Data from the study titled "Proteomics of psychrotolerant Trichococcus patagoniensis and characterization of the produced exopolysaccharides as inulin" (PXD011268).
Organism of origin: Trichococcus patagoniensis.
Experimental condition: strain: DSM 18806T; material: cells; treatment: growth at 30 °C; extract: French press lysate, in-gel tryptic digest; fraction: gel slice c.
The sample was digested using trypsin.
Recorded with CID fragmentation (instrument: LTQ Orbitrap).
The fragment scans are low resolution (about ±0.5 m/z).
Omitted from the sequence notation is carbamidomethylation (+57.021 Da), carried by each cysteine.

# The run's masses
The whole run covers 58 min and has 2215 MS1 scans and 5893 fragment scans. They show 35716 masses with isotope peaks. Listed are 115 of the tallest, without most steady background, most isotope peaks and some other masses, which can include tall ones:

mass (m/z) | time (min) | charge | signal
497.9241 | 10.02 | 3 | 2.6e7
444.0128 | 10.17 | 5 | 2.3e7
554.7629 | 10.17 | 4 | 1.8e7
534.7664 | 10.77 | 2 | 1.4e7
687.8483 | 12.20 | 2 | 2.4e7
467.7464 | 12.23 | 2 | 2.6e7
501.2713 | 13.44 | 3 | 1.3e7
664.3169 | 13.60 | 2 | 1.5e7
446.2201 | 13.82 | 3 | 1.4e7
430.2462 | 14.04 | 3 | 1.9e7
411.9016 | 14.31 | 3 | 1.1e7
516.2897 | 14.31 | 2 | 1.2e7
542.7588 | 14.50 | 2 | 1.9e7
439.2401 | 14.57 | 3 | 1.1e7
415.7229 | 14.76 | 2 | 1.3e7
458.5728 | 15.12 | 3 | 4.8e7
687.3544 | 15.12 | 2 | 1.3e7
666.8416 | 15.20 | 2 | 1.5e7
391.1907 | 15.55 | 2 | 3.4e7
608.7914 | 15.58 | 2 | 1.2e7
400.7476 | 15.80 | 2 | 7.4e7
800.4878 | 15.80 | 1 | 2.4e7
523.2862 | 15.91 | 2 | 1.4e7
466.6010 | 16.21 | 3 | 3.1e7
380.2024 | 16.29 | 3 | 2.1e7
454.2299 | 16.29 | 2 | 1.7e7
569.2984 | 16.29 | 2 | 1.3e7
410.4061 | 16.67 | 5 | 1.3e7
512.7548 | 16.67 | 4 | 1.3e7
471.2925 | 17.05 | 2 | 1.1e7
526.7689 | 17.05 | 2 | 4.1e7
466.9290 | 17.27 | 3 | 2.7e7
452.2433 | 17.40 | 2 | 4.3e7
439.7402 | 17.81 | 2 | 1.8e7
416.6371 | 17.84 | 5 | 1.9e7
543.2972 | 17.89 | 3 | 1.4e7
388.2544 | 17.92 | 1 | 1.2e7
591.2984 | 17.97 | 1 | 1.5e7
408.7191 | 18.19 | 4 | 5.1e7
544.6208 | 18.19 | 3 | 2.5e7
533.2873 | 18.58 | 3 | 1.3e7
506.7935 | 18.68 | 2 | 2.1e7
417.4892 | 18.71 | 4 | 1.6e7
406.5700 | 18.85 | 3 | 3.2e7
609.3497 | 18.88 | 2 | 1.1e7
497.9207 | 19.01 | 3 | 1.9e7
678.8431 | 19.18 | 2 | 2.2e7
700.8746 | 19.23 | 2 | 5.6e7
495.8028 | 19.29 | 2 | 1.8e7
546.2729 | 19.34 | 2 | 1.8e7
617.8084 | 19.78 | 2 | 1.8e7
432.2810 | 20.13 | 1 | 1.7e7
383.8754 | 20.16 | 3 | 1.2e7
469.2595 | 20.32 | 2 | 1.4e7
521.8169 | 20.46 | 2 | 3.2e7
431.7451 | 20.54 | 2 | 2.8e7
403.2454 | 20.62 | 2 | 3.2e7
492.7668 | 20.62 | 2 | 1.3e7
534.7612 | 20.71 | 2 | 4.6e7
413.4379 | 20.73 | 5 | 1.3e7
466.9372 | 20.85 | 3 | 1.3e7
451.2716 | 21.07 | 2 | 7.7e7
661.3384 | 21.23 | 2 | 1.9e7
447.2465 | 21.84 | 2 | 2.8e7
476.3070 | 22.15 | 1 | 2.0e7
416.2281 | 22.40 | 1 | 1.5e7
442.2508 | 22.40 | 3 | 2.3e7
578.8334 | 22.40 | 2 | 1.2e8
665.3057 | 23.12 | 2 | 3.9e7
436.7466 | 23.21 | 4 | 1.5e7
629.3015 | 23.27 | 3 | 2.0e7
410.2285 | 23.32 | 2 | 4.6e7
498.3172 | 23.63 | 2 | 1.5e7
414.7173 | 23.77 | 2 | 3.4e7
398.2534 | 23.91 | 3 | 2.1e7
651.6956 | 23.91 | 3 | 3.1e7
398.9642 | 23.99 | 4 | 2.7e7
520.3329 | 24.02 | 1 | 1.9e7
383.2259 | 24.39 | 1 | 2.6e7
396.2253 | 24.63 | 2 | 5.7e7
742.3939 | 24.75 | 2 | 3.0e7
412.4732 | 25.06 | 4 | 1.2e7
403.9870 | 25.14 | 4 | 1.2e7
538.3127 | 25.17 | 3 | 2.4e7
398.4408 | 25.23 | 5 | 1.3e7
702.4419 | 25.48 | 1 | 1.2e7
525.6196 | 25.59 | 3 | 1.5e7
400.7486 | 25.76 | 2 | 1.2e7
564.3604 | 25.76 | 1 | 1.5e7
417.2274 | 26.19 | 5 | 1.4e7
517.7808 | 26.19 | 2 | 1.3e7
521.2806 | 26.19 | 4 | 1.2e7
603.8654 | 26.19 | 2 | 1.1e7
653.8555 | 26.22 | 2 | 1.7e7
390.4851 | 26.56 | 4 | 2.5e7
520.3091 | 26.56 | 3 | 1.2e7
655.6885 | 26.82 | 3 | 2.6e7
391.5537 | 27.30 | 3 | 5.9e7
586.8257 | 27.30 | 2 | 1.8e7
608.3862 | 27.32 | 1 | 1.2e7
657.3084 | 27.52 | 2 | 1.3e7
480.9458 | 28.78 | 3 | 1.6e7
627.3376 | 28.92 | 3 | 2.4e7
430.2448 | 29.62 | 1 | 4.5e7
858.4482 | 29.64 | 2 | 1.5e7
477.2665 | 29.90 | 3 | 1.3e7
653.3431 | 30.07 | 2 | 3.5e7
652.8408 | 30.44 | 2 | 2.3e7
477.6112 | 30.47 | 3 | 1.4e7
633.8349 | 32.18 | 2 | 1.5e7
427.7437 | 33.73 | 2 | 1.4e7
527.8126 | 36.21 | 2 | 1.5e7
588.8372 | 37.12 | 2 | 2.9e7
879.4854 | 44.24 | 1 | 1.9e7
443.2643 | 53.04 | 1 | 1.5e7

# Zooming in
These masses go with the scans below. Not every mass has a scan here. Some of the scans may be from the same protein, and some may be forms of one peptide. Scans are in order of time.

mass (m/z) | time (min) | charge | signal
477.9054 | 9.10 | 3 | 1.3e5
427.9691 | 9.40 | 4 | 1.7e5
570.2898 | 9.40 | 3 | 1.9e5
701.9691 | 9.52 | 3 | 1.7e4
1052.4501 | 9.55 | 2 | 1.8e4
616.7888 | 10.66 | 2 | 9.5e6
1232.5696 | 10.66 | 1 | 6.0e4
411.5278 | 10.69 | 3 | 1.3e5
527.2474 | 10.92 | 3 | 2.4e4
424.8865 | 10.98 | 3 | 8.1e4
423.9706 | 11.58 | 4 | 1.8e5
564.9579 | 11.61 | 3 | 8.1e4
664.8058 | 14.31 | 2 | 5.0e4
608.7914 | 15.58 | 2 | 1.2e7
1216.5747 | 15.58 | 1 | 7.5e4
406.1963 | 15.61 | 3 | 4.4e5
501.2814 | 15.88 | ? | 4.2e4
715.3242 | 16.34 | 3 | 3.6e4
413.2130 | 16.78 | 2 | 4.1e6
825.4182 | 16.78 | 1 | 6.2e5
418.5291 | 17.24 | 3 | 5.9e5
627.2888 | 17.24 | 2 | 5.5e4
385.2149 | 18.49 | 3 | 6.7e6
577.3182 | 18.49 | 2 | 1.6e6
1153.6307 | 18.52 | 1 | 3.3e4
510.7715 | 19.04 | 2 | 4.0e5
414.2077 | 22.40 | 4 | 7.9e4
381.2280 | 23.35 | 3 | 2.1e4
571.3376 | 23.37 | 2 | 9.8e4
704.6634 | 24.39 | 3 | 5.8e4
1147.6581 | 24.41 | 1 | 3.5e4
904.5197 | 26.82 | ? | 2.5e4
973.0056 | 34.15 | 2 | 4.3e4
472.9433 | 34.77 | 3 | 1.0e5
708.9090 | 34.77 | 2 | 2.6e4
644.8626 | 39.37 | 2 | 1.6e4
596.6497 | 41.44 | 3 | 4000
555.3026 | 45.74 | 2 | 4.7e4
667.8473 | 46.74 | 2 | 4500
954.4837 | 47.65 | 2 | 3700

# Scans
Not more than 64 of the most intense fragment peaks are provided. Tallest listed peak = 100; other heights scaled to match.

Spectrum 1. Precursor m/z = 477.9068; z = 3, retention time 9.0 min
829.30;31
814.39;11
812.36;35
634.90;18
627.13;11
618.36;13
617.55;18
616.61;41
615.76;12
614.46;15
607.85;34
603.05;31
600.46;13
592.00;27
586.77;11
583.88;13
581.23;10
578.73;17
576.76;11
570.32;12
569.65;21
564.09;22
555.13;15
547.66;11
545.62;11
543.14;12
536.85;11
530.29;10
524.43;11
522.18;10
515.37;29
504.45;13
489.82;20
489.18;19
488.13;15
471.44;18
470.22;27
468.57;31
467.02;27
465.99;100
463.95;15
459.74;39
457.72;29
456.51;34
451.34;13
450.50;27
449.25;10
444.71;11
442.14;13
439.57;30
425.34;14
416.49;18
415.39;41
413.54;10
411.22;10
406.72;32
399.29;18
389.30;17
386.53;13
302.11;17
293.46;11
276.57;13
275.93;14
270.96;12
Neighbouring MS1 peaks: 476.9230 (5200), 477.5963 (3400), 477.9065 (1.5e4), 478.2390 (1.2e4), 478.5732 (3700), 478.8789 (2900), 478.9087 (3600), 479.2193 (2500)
Marked peaks: 275.93 -> y2; 389.30 -> y3; 829.30 -> y7; 415.39 -> y7^2; 545.62 -> y9^2; 581.23 -> y10^2; 616.61 -> y11^2; 270.96 -> b3; 603.05 -> b6; 302.11 -> b6^2; 814.39 -> b8; 522.18 -> b10^2; 578.73 -> b11^2
Interpretation: AKAANM(ox)PNDNITR
ID confidence: 0.99

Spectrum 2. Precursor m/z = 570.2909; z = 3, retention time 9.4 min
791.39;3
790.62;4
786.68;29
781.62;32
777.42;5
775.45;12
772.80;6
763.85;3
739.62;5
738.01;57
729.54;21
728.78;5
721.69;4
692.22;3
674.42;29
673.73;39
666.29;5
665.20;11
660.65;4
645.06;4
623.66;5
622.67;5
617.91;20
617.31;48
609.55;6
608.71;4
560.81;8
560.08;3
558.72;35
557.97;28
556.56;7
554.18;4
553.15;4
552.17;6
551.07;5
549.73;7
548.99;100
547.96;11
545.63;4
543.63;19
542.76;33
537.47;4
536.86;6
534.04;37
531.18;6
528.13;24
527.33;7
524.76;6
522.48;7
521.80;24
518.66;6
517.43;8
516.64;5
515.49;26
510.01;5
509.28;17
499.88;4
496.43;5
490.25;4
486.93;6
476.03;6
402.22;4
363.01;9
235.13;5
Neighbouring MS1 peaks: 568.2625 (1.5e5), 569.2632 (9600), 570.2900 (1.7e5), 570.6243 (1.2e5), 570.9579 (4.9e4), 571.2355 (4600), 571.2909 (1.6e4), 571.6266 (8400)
Marked peaks: 402.22 -> y3; 531.18 -> y4; 509.28 -> y8^2; 617.31 -> y10^2; 673.73 -> y11^2; 738.01 -> y12^2; 781.62 -> y13^2; 235.13 -> b2; 363.01 -> b3; 692.22 -> b6
Interpretation: M(ox)SQLSETQKEEVRK
ID confidence: 0.99

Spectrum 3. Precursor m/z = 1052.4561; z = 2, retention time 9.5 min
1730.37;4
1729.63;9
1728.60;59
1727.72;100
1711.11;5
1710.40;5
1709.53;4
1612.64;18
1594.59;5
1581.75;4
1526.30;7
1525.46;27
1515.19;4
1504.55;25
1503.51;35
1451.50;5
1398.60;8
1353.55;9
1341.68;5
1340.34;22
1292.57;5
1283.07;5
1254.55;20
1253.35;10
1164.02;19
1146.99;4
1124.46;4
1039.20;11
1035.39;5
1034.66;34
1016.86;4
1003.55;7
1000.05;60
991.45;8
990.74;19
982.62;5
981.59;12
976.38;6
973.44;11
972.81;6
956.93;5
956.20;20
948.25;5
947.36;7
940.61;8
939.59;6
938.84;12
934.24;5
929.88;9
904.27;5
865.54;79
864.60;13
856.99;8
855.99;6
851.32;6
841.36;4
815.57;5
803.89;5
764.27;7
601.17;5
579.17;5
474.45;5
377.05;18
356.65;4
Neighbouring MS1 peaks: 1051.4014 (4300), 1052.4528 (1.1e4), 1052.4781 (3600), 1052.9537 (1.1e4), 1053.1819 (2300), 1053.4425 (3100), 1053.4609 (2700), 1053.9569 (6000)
Marked peaks: 377.05 -> y4; 579.17 -> y6; 764.27 -> y8; 851.32 -> y9; 1292.57 -> y13; 1503.51 -> y15; 865.54 -> y17^2; 929.88 -> y18^2; 973.44 -> y19^2; 601.17 -> b6; 1124.46 -> b11; 1253.35 -> b12; 1340.34 -> b13; 1525.46 -> b15; 1612.64 -> b16; 1727.72 -> b17; 956.20 -> b19^2; 1594.59 -> b16-H2O; 1709.53 -> b17-H2O; 1000.05 -> b20^2 or y20-H2O^2; 1504.55 -> y15 isotope; 1526.30 -> b15 isotope; 1728.60 -> b17 isotope
Interpretation: SASEPEPNKPSESGQSDPSSS
ID confidence: 0.99

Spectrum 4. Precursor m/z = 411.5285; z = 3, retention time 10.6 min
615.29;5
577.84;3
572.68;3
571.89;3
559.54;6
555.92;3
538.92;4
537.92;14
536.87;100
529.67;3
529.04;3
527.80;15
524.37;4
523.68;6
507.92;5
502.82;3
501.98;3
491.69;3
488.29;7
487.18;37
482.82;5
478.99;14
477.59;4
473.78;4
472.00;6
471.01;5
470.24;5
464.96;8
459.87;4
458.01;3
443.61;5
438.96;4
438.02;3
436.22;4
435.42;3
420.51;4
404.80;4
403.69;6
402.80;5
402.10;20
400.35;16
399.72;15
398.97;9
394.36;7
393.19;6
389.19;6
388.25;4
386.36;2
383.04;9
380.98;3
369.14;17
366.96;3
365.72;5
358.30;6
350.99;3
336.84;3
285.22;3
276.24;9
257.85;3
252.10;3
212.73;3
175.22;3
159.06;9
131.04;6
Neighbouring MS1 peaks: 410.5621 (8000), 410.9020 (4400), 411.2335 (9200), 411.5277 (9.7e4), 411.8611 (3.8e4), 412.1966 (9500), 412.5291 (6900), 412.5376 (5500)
Relative to scan 1, this peptide measures about 199.13 Da lighter. Recurring here: that scan's y2 and y3. Shifted by that mass, divided by the ion's charge: that scan's b8 to 615.29 (b6 here), b11^2 to 478.99 (b9^2 here).
Marked peaks: 276.24 -> y2; 389.19 -> y3; 615.29 -> b6; 478.99 -> b9^2; 536.87 -> y9-H2O^2
Interpretation: AANM(ox)PNDNITR
ID confidence: 0.99

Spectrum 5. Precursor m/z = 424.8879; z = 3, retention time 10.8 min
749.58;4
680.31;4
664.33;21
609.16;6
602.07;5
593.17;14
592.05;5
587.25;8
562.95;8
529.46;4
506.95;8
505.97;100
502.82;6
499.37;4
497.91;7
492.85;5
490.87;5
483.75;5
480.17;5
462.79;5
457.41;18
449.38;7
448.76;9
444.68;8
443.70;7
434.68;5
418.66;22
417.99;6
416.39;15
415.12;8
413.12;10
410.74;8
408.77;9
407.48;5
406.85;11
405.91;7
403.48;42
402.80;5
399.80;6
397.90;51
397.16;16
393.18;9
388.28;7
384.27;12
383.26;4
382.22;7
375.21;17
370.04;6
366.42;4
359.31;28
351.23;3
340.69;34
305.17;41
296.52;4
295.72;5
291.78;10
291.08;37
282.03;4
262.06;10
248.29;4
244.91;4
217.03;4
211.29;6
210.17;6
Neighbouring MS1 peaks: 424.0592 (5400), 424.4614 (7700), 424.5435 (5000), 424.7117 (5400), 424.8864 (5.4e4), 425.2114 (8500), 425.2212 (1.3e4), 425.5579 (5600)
Marked peaks: none
Interpretation: unidentified

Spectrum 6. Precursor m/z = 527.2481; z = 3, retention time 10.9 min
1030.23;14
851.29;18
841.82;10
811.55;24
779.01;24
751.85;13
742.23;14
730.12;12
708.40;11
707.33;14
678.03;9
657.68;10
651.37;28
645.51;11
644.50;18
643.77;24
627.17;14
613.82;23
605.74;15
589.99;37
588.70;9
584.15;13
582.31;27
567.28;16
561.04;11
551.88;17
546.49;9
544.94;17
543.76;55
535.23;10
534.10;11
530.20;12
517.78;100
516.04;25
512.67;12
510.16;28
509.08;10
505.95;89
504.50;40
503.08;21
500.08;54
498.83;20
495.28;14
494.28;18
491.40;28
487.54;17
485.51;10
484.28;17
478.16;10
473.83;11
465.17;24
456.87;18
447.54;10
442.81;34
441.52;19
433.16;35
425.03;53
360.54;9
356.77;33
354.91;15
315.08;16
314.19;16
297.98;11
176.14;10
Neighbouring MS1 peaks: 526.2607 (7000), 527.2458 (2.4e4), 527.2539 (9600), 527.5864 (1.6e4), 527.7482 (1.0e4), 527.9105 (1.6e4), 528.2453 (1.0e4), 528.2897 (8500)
Marked peaks: none
Interpretation: not identified

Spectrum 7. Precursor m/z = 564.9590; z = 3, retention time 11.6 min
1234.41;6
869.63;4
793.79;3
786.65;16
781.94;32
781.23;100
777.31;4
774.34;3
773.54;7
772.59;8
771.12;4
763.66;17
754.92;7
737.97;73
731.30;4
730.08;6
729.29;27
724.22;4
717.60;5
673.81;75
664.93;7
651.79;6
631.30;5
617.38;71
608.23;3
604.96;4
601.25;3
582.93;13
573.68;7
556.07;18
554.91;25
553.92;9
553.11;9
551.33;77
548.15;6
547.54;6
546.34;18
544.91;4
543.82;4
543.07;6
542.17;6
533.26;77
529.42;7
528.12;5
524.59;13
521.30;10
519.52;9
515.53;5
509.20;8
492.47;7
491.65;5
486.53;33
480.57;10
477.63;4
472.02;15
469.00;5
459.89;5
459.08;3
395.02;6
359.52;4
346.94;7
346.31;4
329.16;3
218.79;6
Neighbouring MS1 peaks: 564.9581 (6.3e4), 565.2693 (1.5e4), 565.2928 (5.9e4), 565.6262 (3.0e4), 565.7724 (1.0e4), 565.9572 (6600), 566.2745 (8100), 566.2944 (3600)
Relative to scan 2, the neutral mass is about 16.00 Da lighter. Recurring here: that scan's y10^2, y11^2, y12^2 and y13^2.
Marked peaks: 617.38 -> y10^2; 673.81 -> y11^2; 737.97 -> y12^2; 781.23 -> y13^2; 521.30 -> y13^3; 777.31 -> b7; 329.16 -> b3-H2O; 729.29 -> y12-H2O^2 or y12-NH3^2
Interpretation: MSQLSETQKEEVRK
ID confidence: 0.99

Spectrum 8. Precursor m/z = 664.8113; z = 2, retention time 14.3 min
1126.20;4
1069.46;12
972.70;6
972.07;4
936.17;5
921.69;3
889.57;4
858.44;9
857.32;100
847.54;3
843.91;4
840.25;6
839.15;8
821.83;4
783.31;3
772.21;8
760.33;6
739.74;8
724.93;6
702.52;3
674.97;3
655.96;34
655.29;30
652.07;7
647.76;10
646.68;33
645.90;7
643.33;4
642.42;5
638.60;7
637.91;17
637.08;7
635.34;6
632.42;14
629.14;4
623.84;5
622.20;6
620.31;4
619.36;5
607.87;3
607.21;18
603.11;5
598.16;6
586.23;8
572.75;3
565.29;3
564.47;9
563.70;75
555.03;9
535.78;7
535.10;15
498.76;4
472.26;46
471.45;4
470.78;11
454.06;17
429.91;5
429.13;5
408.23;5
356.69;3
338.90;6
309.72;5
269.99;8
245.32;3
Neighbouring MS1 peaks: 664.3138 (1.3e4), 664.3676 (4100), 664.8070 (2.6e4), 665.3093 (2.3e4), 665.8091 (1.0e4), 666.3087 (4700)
Marked peaks: 472.26 -> y4; 586.23 -> y5; 760.33 -> y7; 857.32 -> y8; 1069.46 -> y10; 535.10 -> y10^2; 563.70 -> y11^2; 607.21 -> y12^2; 454.06 -> b5-H2O; 839.15 -> b9-H2O; 936.17 -> b10-H2O; 655.96 -> parent-H2O^2; 858.44 -> y8 isotope
Interpretation: N(deam)SGPDPSSNPSLR
ID confidence: 0.70
Close rivals: NSGPDPSSNPSLR with an M+1 precursor (prob. 0.25)

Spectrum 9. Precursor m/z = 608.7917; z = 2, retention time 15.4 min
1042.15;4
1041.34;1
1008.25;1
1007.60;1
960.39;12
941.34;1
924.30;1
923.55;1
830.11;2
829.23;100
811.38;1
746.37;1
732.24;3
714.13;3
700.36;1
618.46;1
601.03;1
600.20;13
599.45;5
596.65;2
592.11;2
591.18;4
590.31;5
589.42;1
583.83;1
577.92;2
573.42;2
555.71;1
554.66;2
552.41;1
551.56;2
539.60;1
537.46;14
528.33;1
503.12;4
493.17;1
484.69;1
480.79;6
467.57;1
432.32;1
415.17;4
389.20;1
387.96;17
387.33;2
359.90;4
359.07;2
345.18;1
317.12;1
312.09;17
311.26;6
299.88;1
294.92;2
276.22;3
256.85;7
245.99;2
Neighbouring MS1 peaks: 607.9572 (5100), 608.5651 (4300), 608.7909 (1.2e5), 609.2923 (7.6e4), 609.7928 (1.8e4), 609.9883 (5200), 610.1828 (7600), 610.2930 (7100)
Relative to scan 1, the neutral mass is about 215.13 Da lighter. Shared peaks include that scan's y2, y7 and y7^2. Moved by the same mass: scan 1's b6 to 387.96 (b4 here).
Marked peaks: 276.22 -> y2; 503.12 -> y4; 732.24 -> y6; 829.23 -> y7; 415.17 -> y7^2; 960.39 -> y8; 480.79 -> y8^2; 537.46 -> y9^2; 256.85 -> b3; 387.96 -> b4; 1042.15 -> b10; 359.90 -> a4; 830.11 -> y7 isotope
Interpretation: AANMPNDNITR
ID confidence: 0.99

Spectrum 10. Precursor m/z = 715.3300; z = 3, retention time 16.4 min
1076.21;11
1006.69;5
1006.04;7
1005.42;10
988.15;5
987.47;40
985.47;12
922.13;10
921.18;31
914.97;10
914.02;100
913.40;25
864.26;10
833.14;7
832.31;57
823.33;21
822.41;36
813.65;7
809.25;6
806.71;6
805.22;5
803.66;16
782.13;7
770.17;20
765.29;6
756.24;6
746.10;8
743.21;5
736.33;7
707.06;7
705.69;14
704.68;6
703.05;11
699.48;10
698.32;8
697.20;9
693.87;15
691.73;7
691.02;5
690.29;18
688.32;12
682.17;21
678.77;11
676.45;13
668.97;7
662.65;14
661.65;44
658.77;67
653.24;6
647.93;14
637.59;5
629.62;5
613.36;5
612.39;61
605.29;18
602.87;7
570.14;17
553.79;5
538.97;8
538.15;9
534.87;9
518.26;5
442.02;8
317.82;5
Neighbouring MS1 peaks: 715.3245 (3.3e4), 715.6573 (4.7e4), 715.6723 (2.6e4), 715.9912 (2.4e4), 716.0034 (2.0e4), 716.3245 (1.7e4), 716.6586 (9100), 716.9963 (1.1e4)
Marked peaks: 518.26 -> y4; 605.29 -> y5; 765.29 -> y6; 822.41 -> y7; 921.18 -> y8; 534.87 -> y9^2; 570.14 -> y10^2; 746.10 -> y13^2; 803.66 -> y14^2; 832.31 -> y15^2; 914.02 -> y16^2; 987.47 -> y17^2; 658.77 -> y17^3; 538.15 -> b5; 653.24 -> b6; 809.25 -> b7; 1005.42 -> b9; 612.39 -> b11^2; 661.65 -> b12^2; 690.29 -> b13^2; 770.17 -> b14^2; 864.26 -> b16^2; 985.47 -> b18^2; 823.33 -> y7 isotope; 922.13 -> y8 isotope
Interpretation: VAM(ox)YGDRPVAM(ox)VGCSTNQR
ID confidence: 0.99

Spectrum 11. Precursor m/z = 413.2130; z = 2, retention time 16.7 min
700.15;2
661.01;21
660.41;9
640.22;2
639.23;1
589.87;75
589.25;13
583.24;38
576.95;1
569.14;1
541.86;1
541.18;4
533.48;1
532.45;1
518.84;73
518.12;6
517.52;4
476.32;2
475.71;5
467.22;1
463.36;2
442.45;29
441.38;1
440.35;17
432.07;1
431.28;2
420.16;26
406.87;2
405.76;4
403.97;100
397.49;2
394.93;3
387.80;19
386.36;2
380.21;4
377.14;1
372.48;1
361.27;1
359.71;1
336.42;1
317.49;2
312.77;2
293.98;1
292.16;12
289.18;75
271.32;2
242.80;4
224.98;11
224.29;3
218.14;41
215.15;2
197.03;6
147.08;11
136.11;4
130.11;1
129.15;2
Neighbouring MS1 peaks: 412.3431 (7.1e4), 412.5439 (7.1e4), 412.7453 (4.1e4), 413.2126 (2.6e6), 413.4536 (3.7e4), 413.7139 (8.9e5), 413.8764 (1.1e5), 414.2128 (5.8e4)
Marked peaks: 147.08 -> y1; 218.14 -> y2; 289.18 -> y3; 420.16 -> y4; 583.24 -> y5; 292.16 -> y5^2; 129.15 -> y1-H2O; 224.98 -> b2-H2O; 403.97 -> parent-H2O^2; 136.11 -> imm. Y
Interpretation: EIYMAAK
ID confidence: 0.98

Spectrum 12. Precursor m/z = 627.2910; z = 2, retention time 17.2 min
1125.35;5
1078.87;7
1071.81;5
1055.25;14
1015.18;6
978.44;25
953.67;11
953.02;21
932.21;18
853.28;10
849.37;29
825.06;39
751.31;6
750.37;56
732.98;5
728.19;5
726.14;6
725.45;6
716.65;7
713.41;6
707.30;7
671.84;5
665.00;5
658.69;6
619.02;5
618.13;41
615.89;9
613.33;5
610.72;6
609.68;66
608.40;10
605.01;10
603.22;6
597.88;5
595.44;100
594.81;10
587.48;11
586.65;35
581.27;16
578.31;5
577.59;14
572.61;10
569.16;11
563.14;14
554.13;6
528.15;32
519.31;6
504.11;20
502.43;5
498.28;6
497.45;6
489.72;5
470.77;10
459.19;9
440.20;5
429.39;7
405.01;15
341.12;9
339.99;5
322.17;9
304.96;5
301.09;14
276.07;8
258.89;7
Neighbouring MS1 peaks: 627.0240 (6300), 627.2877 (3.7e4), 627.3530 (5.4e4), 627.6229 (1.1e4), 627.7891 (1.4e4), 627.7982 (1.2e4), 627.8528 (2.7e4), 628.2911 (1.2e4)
Marked peaks: 322.17 -> y2; 459.19 -> y3; 750.37 -> y5; 849.37 -> y6; 978.44 -> y7; 489.72 -> y7^2; 276.07 -> b2; 405.01 -> b3; 504.11 -> b4; 932.21 -> b7; 258.89 -> b2-NH3; 618.13 -> parent-H2O^2; 751.31 -> y5 isotope
Interpretation: M(ox)QEVYQHFR
ID confidence: 0.99

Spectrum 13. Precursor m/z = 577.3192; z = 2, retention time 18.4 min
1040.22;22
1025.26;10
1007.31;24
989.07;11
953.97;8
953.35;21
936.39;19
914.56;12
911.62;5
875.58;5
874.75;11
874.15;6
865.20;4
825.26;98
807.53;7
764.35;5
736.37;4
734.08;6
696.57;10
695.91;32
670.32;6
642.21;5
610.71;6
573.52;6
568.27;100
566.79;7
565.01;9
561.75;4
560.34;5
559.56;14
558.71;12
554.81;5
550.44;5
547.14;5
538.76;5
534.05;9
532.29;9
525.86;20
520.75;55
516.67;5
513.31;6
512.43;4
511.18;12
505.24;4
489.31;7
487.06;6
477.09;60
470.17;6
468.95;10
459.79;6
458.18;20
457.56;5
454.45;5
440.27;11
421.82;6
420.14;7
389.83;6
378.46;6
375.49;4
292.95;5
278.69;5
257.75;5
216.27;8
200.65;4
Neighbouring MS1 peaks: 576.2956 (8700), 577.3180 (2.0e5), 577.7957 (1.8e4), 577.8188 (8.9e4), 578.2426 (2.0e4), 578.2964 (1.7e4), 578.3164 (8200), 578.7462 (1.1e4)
Marked peaks: 420.14 -> y4; 695.91 -> y6; 825.26 -> y7; 953.35 -> y8; 477.09 -> y8^2; 1040.22 -> y9; 520.75 -> y9^2; 458.18 -> b4; 865.20 -> b7; 936.39 -> b8; 1007.31 -> b9; 440.27 -> b4-H2O; 568.27 -> parent-H2O^2
Interpretation: LSKEIYMAAK
ID confidence: 0.99

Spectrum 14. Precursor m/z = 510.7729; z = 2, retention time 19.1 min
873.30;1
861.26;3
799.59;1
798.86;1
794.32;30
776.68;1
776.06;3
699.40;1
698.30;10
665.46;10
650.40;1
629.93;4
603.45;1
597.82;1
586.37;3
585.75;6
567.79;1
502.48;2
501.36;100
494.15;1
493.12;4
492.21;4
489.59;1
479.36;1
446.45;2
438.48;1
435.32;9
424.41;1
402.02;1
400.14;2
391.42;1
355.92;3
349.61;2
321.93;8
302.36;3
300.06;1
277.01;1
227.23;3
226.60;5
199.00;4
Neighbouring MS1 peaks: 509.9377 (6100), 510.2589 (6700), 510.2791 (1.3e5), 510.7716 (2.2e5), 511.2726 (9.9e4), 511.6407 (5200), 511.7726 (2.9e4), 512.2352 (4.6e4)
Marked peaks: 435.32 -> y3; 665.46 -> y5; 794.32 -> y6; 227.23 -> b2; 586.37 -> b5; 501.36 -> parent-H2O^2
Interpretation: LIETEPYR
ID confidence: 0.85

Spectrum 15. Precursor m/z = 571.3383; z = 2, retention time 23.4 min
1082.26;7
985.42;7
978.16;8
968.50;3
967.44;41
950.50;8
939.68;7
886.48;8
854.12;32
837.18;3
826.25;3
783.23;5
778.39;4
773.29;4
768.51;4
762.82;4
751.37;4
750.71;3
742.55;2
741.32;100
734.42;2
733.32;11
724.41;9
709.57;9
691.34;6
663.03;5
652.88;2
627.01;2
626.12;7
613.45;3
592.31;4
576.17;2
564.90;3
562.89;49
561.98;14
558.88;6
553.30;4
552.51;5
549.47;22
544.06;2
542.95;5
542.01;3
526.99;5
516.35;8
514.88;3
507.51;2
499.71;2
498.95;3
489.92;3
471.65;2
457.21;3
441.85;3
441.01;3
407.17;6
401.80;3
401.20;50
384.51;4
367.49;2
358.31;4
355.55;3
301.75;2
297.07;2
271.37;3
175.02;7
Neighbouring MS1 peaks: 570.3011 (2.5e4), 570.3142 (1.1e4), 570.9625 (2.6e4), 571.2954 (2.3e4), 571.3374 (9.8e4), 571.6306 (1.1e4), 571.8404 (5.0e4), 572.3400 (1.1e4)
Marked peaks: 175.02 -> y1; 401.20 -> y3; 516.35 -> y4; 773.29 -> y6; 886.48 -> y7; 985.42 -> y8; 741.32 -> b6; 854.12 -> b7; 967.44 -> b8; 724.41 -> b6-NH3; 950.50 -> b8-NH3; 561.98 -> parent-H2O^2
Interpretation: RVLQEDLIR
ID confidence: 0.99

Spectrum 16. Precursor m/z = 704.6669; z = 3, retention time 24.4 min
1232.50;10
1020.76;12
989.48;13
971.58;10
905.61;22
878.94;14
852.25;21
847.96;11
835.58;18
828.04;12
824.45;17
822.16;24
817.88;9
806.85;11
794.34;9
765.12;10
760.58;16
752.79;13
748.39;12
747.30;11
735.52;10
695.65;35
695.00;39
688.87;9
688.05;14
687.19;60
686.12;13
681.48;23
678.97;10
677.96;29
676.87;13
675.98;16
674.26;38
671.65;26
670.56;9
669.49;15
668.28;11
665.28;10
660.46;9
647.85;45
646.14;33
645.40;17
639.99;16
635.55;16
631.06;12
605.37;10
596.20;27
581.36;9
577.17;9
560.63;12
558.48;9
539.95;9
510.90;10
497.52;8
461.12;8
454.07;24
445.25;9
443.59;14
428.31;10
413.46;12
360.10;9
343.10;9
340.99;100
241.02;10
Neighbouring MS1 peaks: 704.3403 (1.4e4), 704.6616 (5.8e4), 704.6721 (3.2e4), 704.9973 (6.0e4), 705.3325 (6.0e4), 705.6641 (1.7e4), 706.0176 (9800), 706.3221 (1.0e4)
Compared with scan 10, this peptide measures about 31.99 Da lighter. The peaks in common include that scan's y5 and y7. Moved by the same mass, divided by the ion's charge: scan 10's b11^2 to 596.20, b12^2 to 646.14, b13^2 to 674.26, y17^2 to 971.58.
Marked peaks: 605.37 -> y5; 822.16 -> y7; 660.46 -> y12^2; 824.45 -> y15^2; 971.58 -> y17^2; 989.48 -> b9; 596.20 -> b11^2; 646.14 -> b12^2; 674.26 -> b13^2; 905.61 -> b17^2; 747.30 -> y6-H2O
Interpretation: VAMYGDRPVAMVGCSTNQR
ID confidence: 0.99

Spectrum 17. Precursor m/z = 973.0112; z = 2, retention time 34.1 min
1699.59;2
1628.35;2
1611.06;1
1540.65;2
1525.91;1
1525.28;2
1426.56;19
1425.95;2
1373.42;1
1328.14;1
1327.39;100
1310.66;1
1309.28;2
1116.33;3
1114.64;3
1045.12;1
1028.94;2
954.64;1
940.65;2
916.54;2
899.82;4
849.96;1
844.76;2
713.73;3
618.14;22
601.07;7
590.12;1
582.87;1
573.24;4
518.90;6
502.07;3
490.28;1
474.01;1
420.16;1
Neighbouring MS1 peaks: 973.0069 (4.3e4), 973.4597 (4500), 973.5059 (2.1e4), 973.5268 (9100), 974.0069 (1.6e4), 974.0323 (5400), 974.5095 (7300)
Marked peaks: 1426.56 -> y15-H2O; 1425.95 -> a14
Interpretation: WEALEGAAAAKELIASKAD with an M+1 precursor
ID confidence: 0.40

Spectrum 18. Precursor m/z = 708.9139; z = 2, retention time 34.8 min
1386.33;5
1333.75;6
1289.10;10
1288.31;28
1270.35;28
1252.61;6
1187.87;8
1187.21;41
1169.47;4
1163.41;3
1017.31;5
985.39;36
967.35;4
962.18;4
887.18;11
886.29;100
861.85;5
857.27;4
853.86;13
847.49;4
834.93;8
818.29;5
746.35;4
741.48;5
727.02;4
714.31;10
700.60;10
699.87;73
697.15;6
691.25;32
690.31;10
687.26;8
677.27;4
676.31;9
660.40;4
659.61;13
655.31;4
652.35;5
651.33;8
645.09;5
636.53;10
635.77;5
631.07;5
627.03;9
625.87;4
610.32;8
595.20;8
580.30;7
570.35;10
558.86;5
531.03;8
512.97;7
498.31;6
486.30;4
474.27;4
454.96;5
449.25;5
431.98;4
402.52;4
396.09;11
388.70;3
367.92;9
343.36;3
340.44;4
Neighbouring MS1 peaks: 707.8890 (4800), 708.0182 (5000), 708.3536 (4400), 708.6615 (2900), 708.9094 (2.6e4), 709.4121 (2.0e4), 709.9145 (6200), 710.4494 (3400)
Marked peaks: 676.31 -> y6; 886.29 -> y8; 985.39 -> y9; 1187.21 -> y11; 1288.31 -> y12; 531.03 -> b5; 1270.35 -> b12; 1169.47 -> y11-H2O; 512.97 -> b5-H2O; 1252.61 -> b12-H2O; 699.87 -> parent-H2O^2; 700.60 -> parent-NH3^2; 677.27 -> y6 isotope; 887.18 -> y8 isotope
Interpretation: KTSDVPIIMLTAK
ID confidence: 0.95

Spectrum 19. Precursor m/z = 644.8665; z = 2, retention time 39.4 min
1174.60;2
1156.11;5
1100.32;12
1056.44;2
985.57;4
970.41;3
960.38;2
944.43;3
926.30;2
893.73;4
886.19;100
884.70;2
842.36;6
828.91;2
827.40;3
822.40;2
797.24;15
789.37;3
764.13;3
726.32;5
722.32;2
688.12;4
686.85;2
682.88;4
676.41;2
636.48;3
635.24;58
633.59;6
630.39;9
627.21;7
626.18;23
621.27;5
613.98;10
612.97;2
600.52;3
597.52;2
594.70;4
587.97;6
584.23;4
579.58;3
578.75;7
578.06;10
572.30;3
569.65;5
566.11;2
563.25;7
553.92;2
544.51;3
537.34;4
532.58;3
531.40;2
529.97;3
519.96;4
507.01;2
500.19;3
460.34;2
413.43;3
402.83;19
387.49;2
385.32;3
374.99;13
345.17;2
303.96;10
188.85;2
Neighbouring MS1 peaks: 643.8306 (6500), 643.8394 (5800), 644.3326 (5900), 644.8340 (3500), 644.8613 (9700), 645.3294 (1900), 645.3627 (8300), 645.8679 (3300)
Marked peaks: 563.25 -> y5; 789.37 -> y7; 886.19 -> y8; 1100.32 -> y10; 188.85 -> b2; 303.96 -> b3; 402.83 -> b4; 500.19 -> b5; 612.97 -> b6; 726.32 -> b7; 970.41 -> b9; 374.99 -> a4
Interpretation: TSDVPIIMLTAK
ID confidence: 0.99

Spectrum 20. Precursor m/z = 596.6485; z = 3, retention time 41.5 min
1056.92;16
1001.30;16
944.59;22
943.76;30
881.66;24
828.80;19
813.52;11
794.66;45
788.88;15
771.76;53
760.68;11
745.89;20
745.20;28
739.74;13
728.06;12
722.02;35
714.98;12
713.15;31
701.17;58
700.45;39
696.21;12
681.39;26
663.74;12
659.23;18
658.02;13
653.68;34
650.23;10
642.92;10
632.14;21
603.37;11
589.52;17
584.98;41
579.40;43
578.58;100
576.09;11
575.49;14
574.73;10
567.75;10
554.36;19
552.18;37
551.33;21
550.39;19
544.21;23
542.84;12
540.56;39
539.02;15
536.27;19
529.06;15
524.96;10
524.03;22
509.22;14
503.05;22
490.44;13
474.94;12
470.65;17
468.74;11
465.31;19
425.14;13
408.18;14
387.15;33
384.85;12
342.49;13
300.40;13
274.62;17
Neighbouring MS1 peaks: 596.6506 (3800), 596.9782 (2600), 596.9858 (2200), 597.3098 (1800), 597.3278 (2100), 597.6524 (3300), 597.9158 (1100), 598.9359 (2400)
Marked peaks: 503.05 -> y5; 632.14 -> y6; 544.21 -> y11^2; 650.23 -> y13^2; 714.98 -> y14^2; 701.17 -> b6; 529.06 -> b10^2; 578.58 -> b11^2; 722.02 -> b14^2; 771.76 -> b15^2; 713.15 -> b14-H2O^2 or y7-H2O
Interpretation: LMDELVAGDIVEGTVAR
ID confidence: 0.90

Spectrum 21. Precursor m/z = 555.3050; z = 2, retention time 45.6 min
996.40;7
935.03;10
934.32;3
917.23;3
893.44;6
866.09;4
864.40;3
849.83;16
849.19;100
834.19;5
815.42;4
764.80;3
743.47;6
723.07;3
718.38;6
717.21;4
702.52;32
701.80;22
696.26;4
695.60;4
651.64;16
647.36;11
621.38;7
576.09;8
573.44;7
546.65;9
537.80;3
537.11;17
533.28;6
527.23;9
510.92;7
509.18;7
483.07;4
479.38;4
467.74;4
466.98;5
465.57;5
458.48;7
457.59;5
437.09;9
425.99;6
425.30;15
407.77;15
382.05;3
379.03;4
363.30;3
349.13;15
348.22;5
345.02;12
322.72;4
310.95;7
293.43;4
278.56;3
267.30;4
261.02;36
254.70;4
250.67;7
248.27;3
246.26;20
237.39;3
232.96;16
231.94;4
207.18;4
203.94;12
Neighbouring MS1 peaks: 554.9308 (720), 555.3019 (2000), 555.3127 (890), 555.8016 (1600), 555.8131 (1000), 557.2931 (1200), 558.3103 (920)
Marked peaks: 246.26 -> y2; 345.02 -> y3; 702.52 -> y6; 849.19 -> y7; 425.30 -> y7^2; 996.40 -> y8; 261.02 -> b2; 537.11 -> b4; 864.40 -> b7; 232.96 -> a2
Interpretation: LFFEDLVAR
ID confidence: 0.99

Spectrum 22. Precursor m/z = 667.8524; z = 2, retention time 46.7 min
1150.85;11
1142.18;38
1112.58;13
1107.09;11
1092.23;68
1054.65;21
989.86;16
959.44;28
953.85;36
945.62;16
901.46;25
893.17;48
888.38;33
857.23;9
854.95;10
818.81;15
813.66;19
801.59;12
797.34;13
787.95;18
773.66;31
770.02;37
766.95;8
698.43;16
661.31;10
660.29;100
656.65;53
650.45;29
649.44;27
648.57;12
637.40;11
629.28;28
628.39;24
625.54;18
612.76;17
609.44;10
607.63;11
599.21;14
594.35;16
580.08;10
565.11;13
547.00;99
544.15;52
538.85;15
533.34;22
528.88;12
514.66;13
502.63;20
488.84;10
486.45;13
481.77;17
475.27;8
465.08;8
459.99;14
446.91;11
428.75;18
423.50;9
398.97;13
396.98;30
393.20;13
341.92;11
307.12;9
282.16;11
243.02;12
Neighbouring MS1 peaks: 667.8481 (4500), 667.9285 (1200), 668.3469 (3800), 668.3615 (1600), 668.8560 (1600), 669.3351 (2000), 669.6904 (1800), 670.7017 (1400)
Marked peaks: 459.99 -> y4; 547.00 -> y5; 660.29 -> y6; 888.38 -> y8; 1092.23 -> y10; 243.02 -> b2; 446.91 -> b4; 544.15 -> b5-H2O; 857.23 -> b8-H2O; 661.31 -> y6 isotope
Interpretation: ELFGDILSDGIR
ID confidence: 0.99

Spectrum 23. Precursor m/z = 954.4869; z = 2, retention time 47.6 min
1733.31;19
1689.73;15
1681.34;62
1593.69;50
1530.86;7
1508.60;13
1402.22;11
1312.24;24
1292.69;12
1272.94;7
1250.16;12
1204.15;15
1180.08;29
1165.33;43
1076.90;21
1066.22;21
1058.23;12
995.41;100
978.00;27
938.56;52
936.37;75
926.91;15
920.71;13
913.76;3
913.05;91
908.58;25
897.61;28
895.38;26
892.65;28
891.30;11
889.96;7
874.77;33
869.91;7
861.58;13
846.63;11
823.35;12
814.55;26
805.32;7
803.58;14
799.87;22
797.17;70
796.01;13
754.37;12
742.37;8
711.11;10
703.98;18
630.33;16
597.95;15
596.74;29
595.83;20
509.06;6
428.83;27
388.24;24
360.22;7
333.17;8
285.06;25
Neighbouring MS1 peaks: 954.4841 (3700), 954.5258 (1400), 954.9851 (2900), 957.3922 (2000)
Marked peaks: 360.22 -> y3; 995.41 -> y9; 1165.33 -> y11; 1593.69 -> y15; 797.17 -> y15^2; 814.55 -> b9; 895.38 -> b10-H2O; 1530.86 -> b16-H2O
Interpretation: GSAVPALFAVYQDATGNAR
ID confidence: 0.99

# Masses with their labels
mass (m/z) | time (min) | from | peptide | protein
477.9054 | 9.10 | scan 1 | AKAANM(ox)PNDNITR | Probable transcriptional regulatory protein C8U37_109109 (A0A2T5IKK8)
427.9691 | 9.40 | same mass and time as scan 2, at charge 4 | M(ox)SQLSETQKEEVRK | Acetyltransferase (GNAT) family protein (A0A2T5IM43)
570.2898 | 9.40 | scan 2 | M(ox)SQLSETQKEEVRK | Acetyltransferase (GNAT) family protein (A0A2T5IM43)
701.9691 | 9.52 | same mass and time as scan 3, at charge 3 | SASEPEPNKPSESGQSDPSSS | recO
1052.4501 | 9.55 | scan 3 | SASEPEPNKPSESGQSDPSSS | recO
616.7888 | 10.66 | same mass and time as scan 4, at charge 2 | AANM(ox)PNDNITR | Probable transcriptional regulatory protein C8U37_109109 (A0A2T5IKK8)
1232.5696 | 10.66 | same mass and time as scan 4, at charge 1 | AANM(ox)PNDNITR | Probable transcriptional regulatory protein C8U37_109109 (A0A2T5IKK8)
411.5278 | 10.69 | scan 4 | AANM(ox)PNDNITR | Probable transcriptional regulatory protein C8U37_109109 (A0A2T5IKK8)
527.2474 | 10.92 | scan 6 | not assigned | -
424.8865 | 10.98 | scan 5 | not assigned | -
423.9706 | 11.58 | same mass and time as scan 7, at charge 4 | MSQLSETQKEEVRK | Acetyltransferase (GNAT) family protein (A0A2T5IM43)
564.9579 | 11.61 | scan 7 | MSQLSETQKEEVRK | Acetyltransferase (GNAT) family protein (A0A2T5IM43)
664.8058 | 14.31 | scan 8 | N(deam)SGPDPSSNPSLR (uncertain) | Probable transcriptional regulatory protein C8U37_109109 (A0A2T5IKK8)
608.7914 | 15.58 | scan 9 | AANMPNDNITR | Probable transcriptional regulatory protein C8U37_109109 (A0A2T5IKK8)
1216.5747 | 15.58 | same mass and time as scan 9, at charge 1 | AANMPNDNITR | Probable transcriptional regulatory protein C8U37_109109 (A0A2T5IKK8)
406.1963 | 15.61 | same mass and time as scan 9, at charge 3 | AANMPNDNITR | Probable transcriptional regulatory protein C8U37_109109 (A0A2T5IKK8)
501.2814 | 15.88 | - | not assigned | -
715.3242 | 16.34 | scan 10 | VAM(ox)YGDRPVAM(ox)VGCSTNQR | Acetyltransferase (GNAT) family protein (A0A2T5IM43)
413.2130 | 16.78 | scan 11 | EIYMAAK | Probable transcriptional regulatory protein C8U37_109109 (A0A2T5IKK8)
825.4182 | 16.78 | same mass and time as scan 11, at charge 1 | EIYMAAK | Probable transcriptional regulatory protein C8U37_109109 (A0A2T5IKK8)
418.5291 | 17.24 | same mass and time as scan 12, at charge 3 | M(ox)QEVYQHFR | RNA-binding protein YlmH (A0A2T5IR63)
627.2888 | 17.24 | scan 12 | M(ox)QEVYQHFR | RNA-binding protein YlmH (A0A2T5IR63)
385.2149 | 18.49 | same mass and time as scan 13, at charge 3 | LSKEIYMAAK | Probable transcriptional regulatory protein C8U37_109109 (A0A2T5IKK8)
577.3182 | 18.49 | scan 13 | LSKEIYMAAK | Probable transcriptional regulatory protein C8U37_109109 (A0A2T5IKK8)
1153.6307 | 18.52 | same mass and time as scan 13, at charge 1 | LSKEIYMAAK | Probable transcriptional regulatory protein C8U37_109109 (A0A2T5IKK8)
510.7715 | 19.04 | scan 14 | LIETEPYR | Acetyltransferase (GNAT) family protein (A0A2T5IM43)
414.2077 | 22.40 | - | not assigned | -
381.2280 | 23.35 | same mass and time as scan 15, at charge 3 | RVLQEDLIR | Acetyltransferase (GNAT) family protein (A0A2T5IM43)
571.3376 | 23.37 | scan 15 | RVLQEDLIR | Acetyltransferase (GNAT) family protein (A0A2T5IM43)
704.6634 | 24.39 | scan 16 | VAMYGDRPVAMVGCSTNQR | Acetyltransferase (GNAT) family protein (A0A2T5IM43)
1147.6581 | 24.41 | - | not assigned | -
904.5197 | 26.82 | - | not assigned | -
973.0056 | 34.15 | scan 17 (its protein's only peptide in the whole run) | WEALEGAAAAKELIASKAD with an M+1 precursor (only a guess) | Probable phosphoketolase (A0A2T5INI0), if the peptide is right (rests on one peptide)
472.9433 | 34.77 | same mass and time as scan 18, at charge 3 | KTSDVPIIMLTAK | Transcriptional regulatory protein WalR (A0A2T5IF72)
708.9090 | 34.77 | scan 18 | KTSDVPIIMLTAK | Transcriptional regulatory protein WalR (A0A2T5IF72)
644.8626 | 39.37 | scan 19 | TSDVPIIMLTAK | Transcriptional regulatory protein WalR (A0A2T5IF72)
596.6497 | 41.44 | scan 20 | LMDELVAGDIVEGTVAR | SSU ribosomal protein S1P (A0A2T5ILJ9)
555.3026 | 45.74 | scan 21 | LFFEDLVAR | Putative glutamine amidotransferase (A0A2T5IIT3)
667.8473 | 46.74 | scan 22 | ELFGDILSDGIR | RNA-binding protein YlmH (A0A2T5IR63)
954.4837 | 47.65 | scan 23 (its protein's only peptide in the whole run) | GSAVPALFAVYQDATGNAR | ilvC (rests on one peptide)

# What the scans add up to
- Scans 1, 4, 8, 9, 11 and 13: 5 peptides of Probable transcriptional regulatory protein C8U37_109109 (C8U37_109109, A0A2T5IKK8). These scans cover residues 28-50 and 56-68 of its 245 residues.
- Scans 2, 7, 10, 14, 15 and 16: 4 peptides of Acetyltransferase (GNAT) family protein (C8U37_10623, A0A2T5IM43). These scans cover residues 9-22, 48-75 and 140-147 of its 203 residues.
- Scans 12 and 22: 2 peptides of RNA-binding protein YlmH (C8U37_101125, A0A2T5IR63). These scans cover residues 1-9 and 119-130 of its 259 residues.
- Scans 18 and 19: 2 peptides of Transcriptional regulatory protein WalR (C8U37_11756, A0A2T5IF72). These scans cover residues 69-81 of its 235 residues.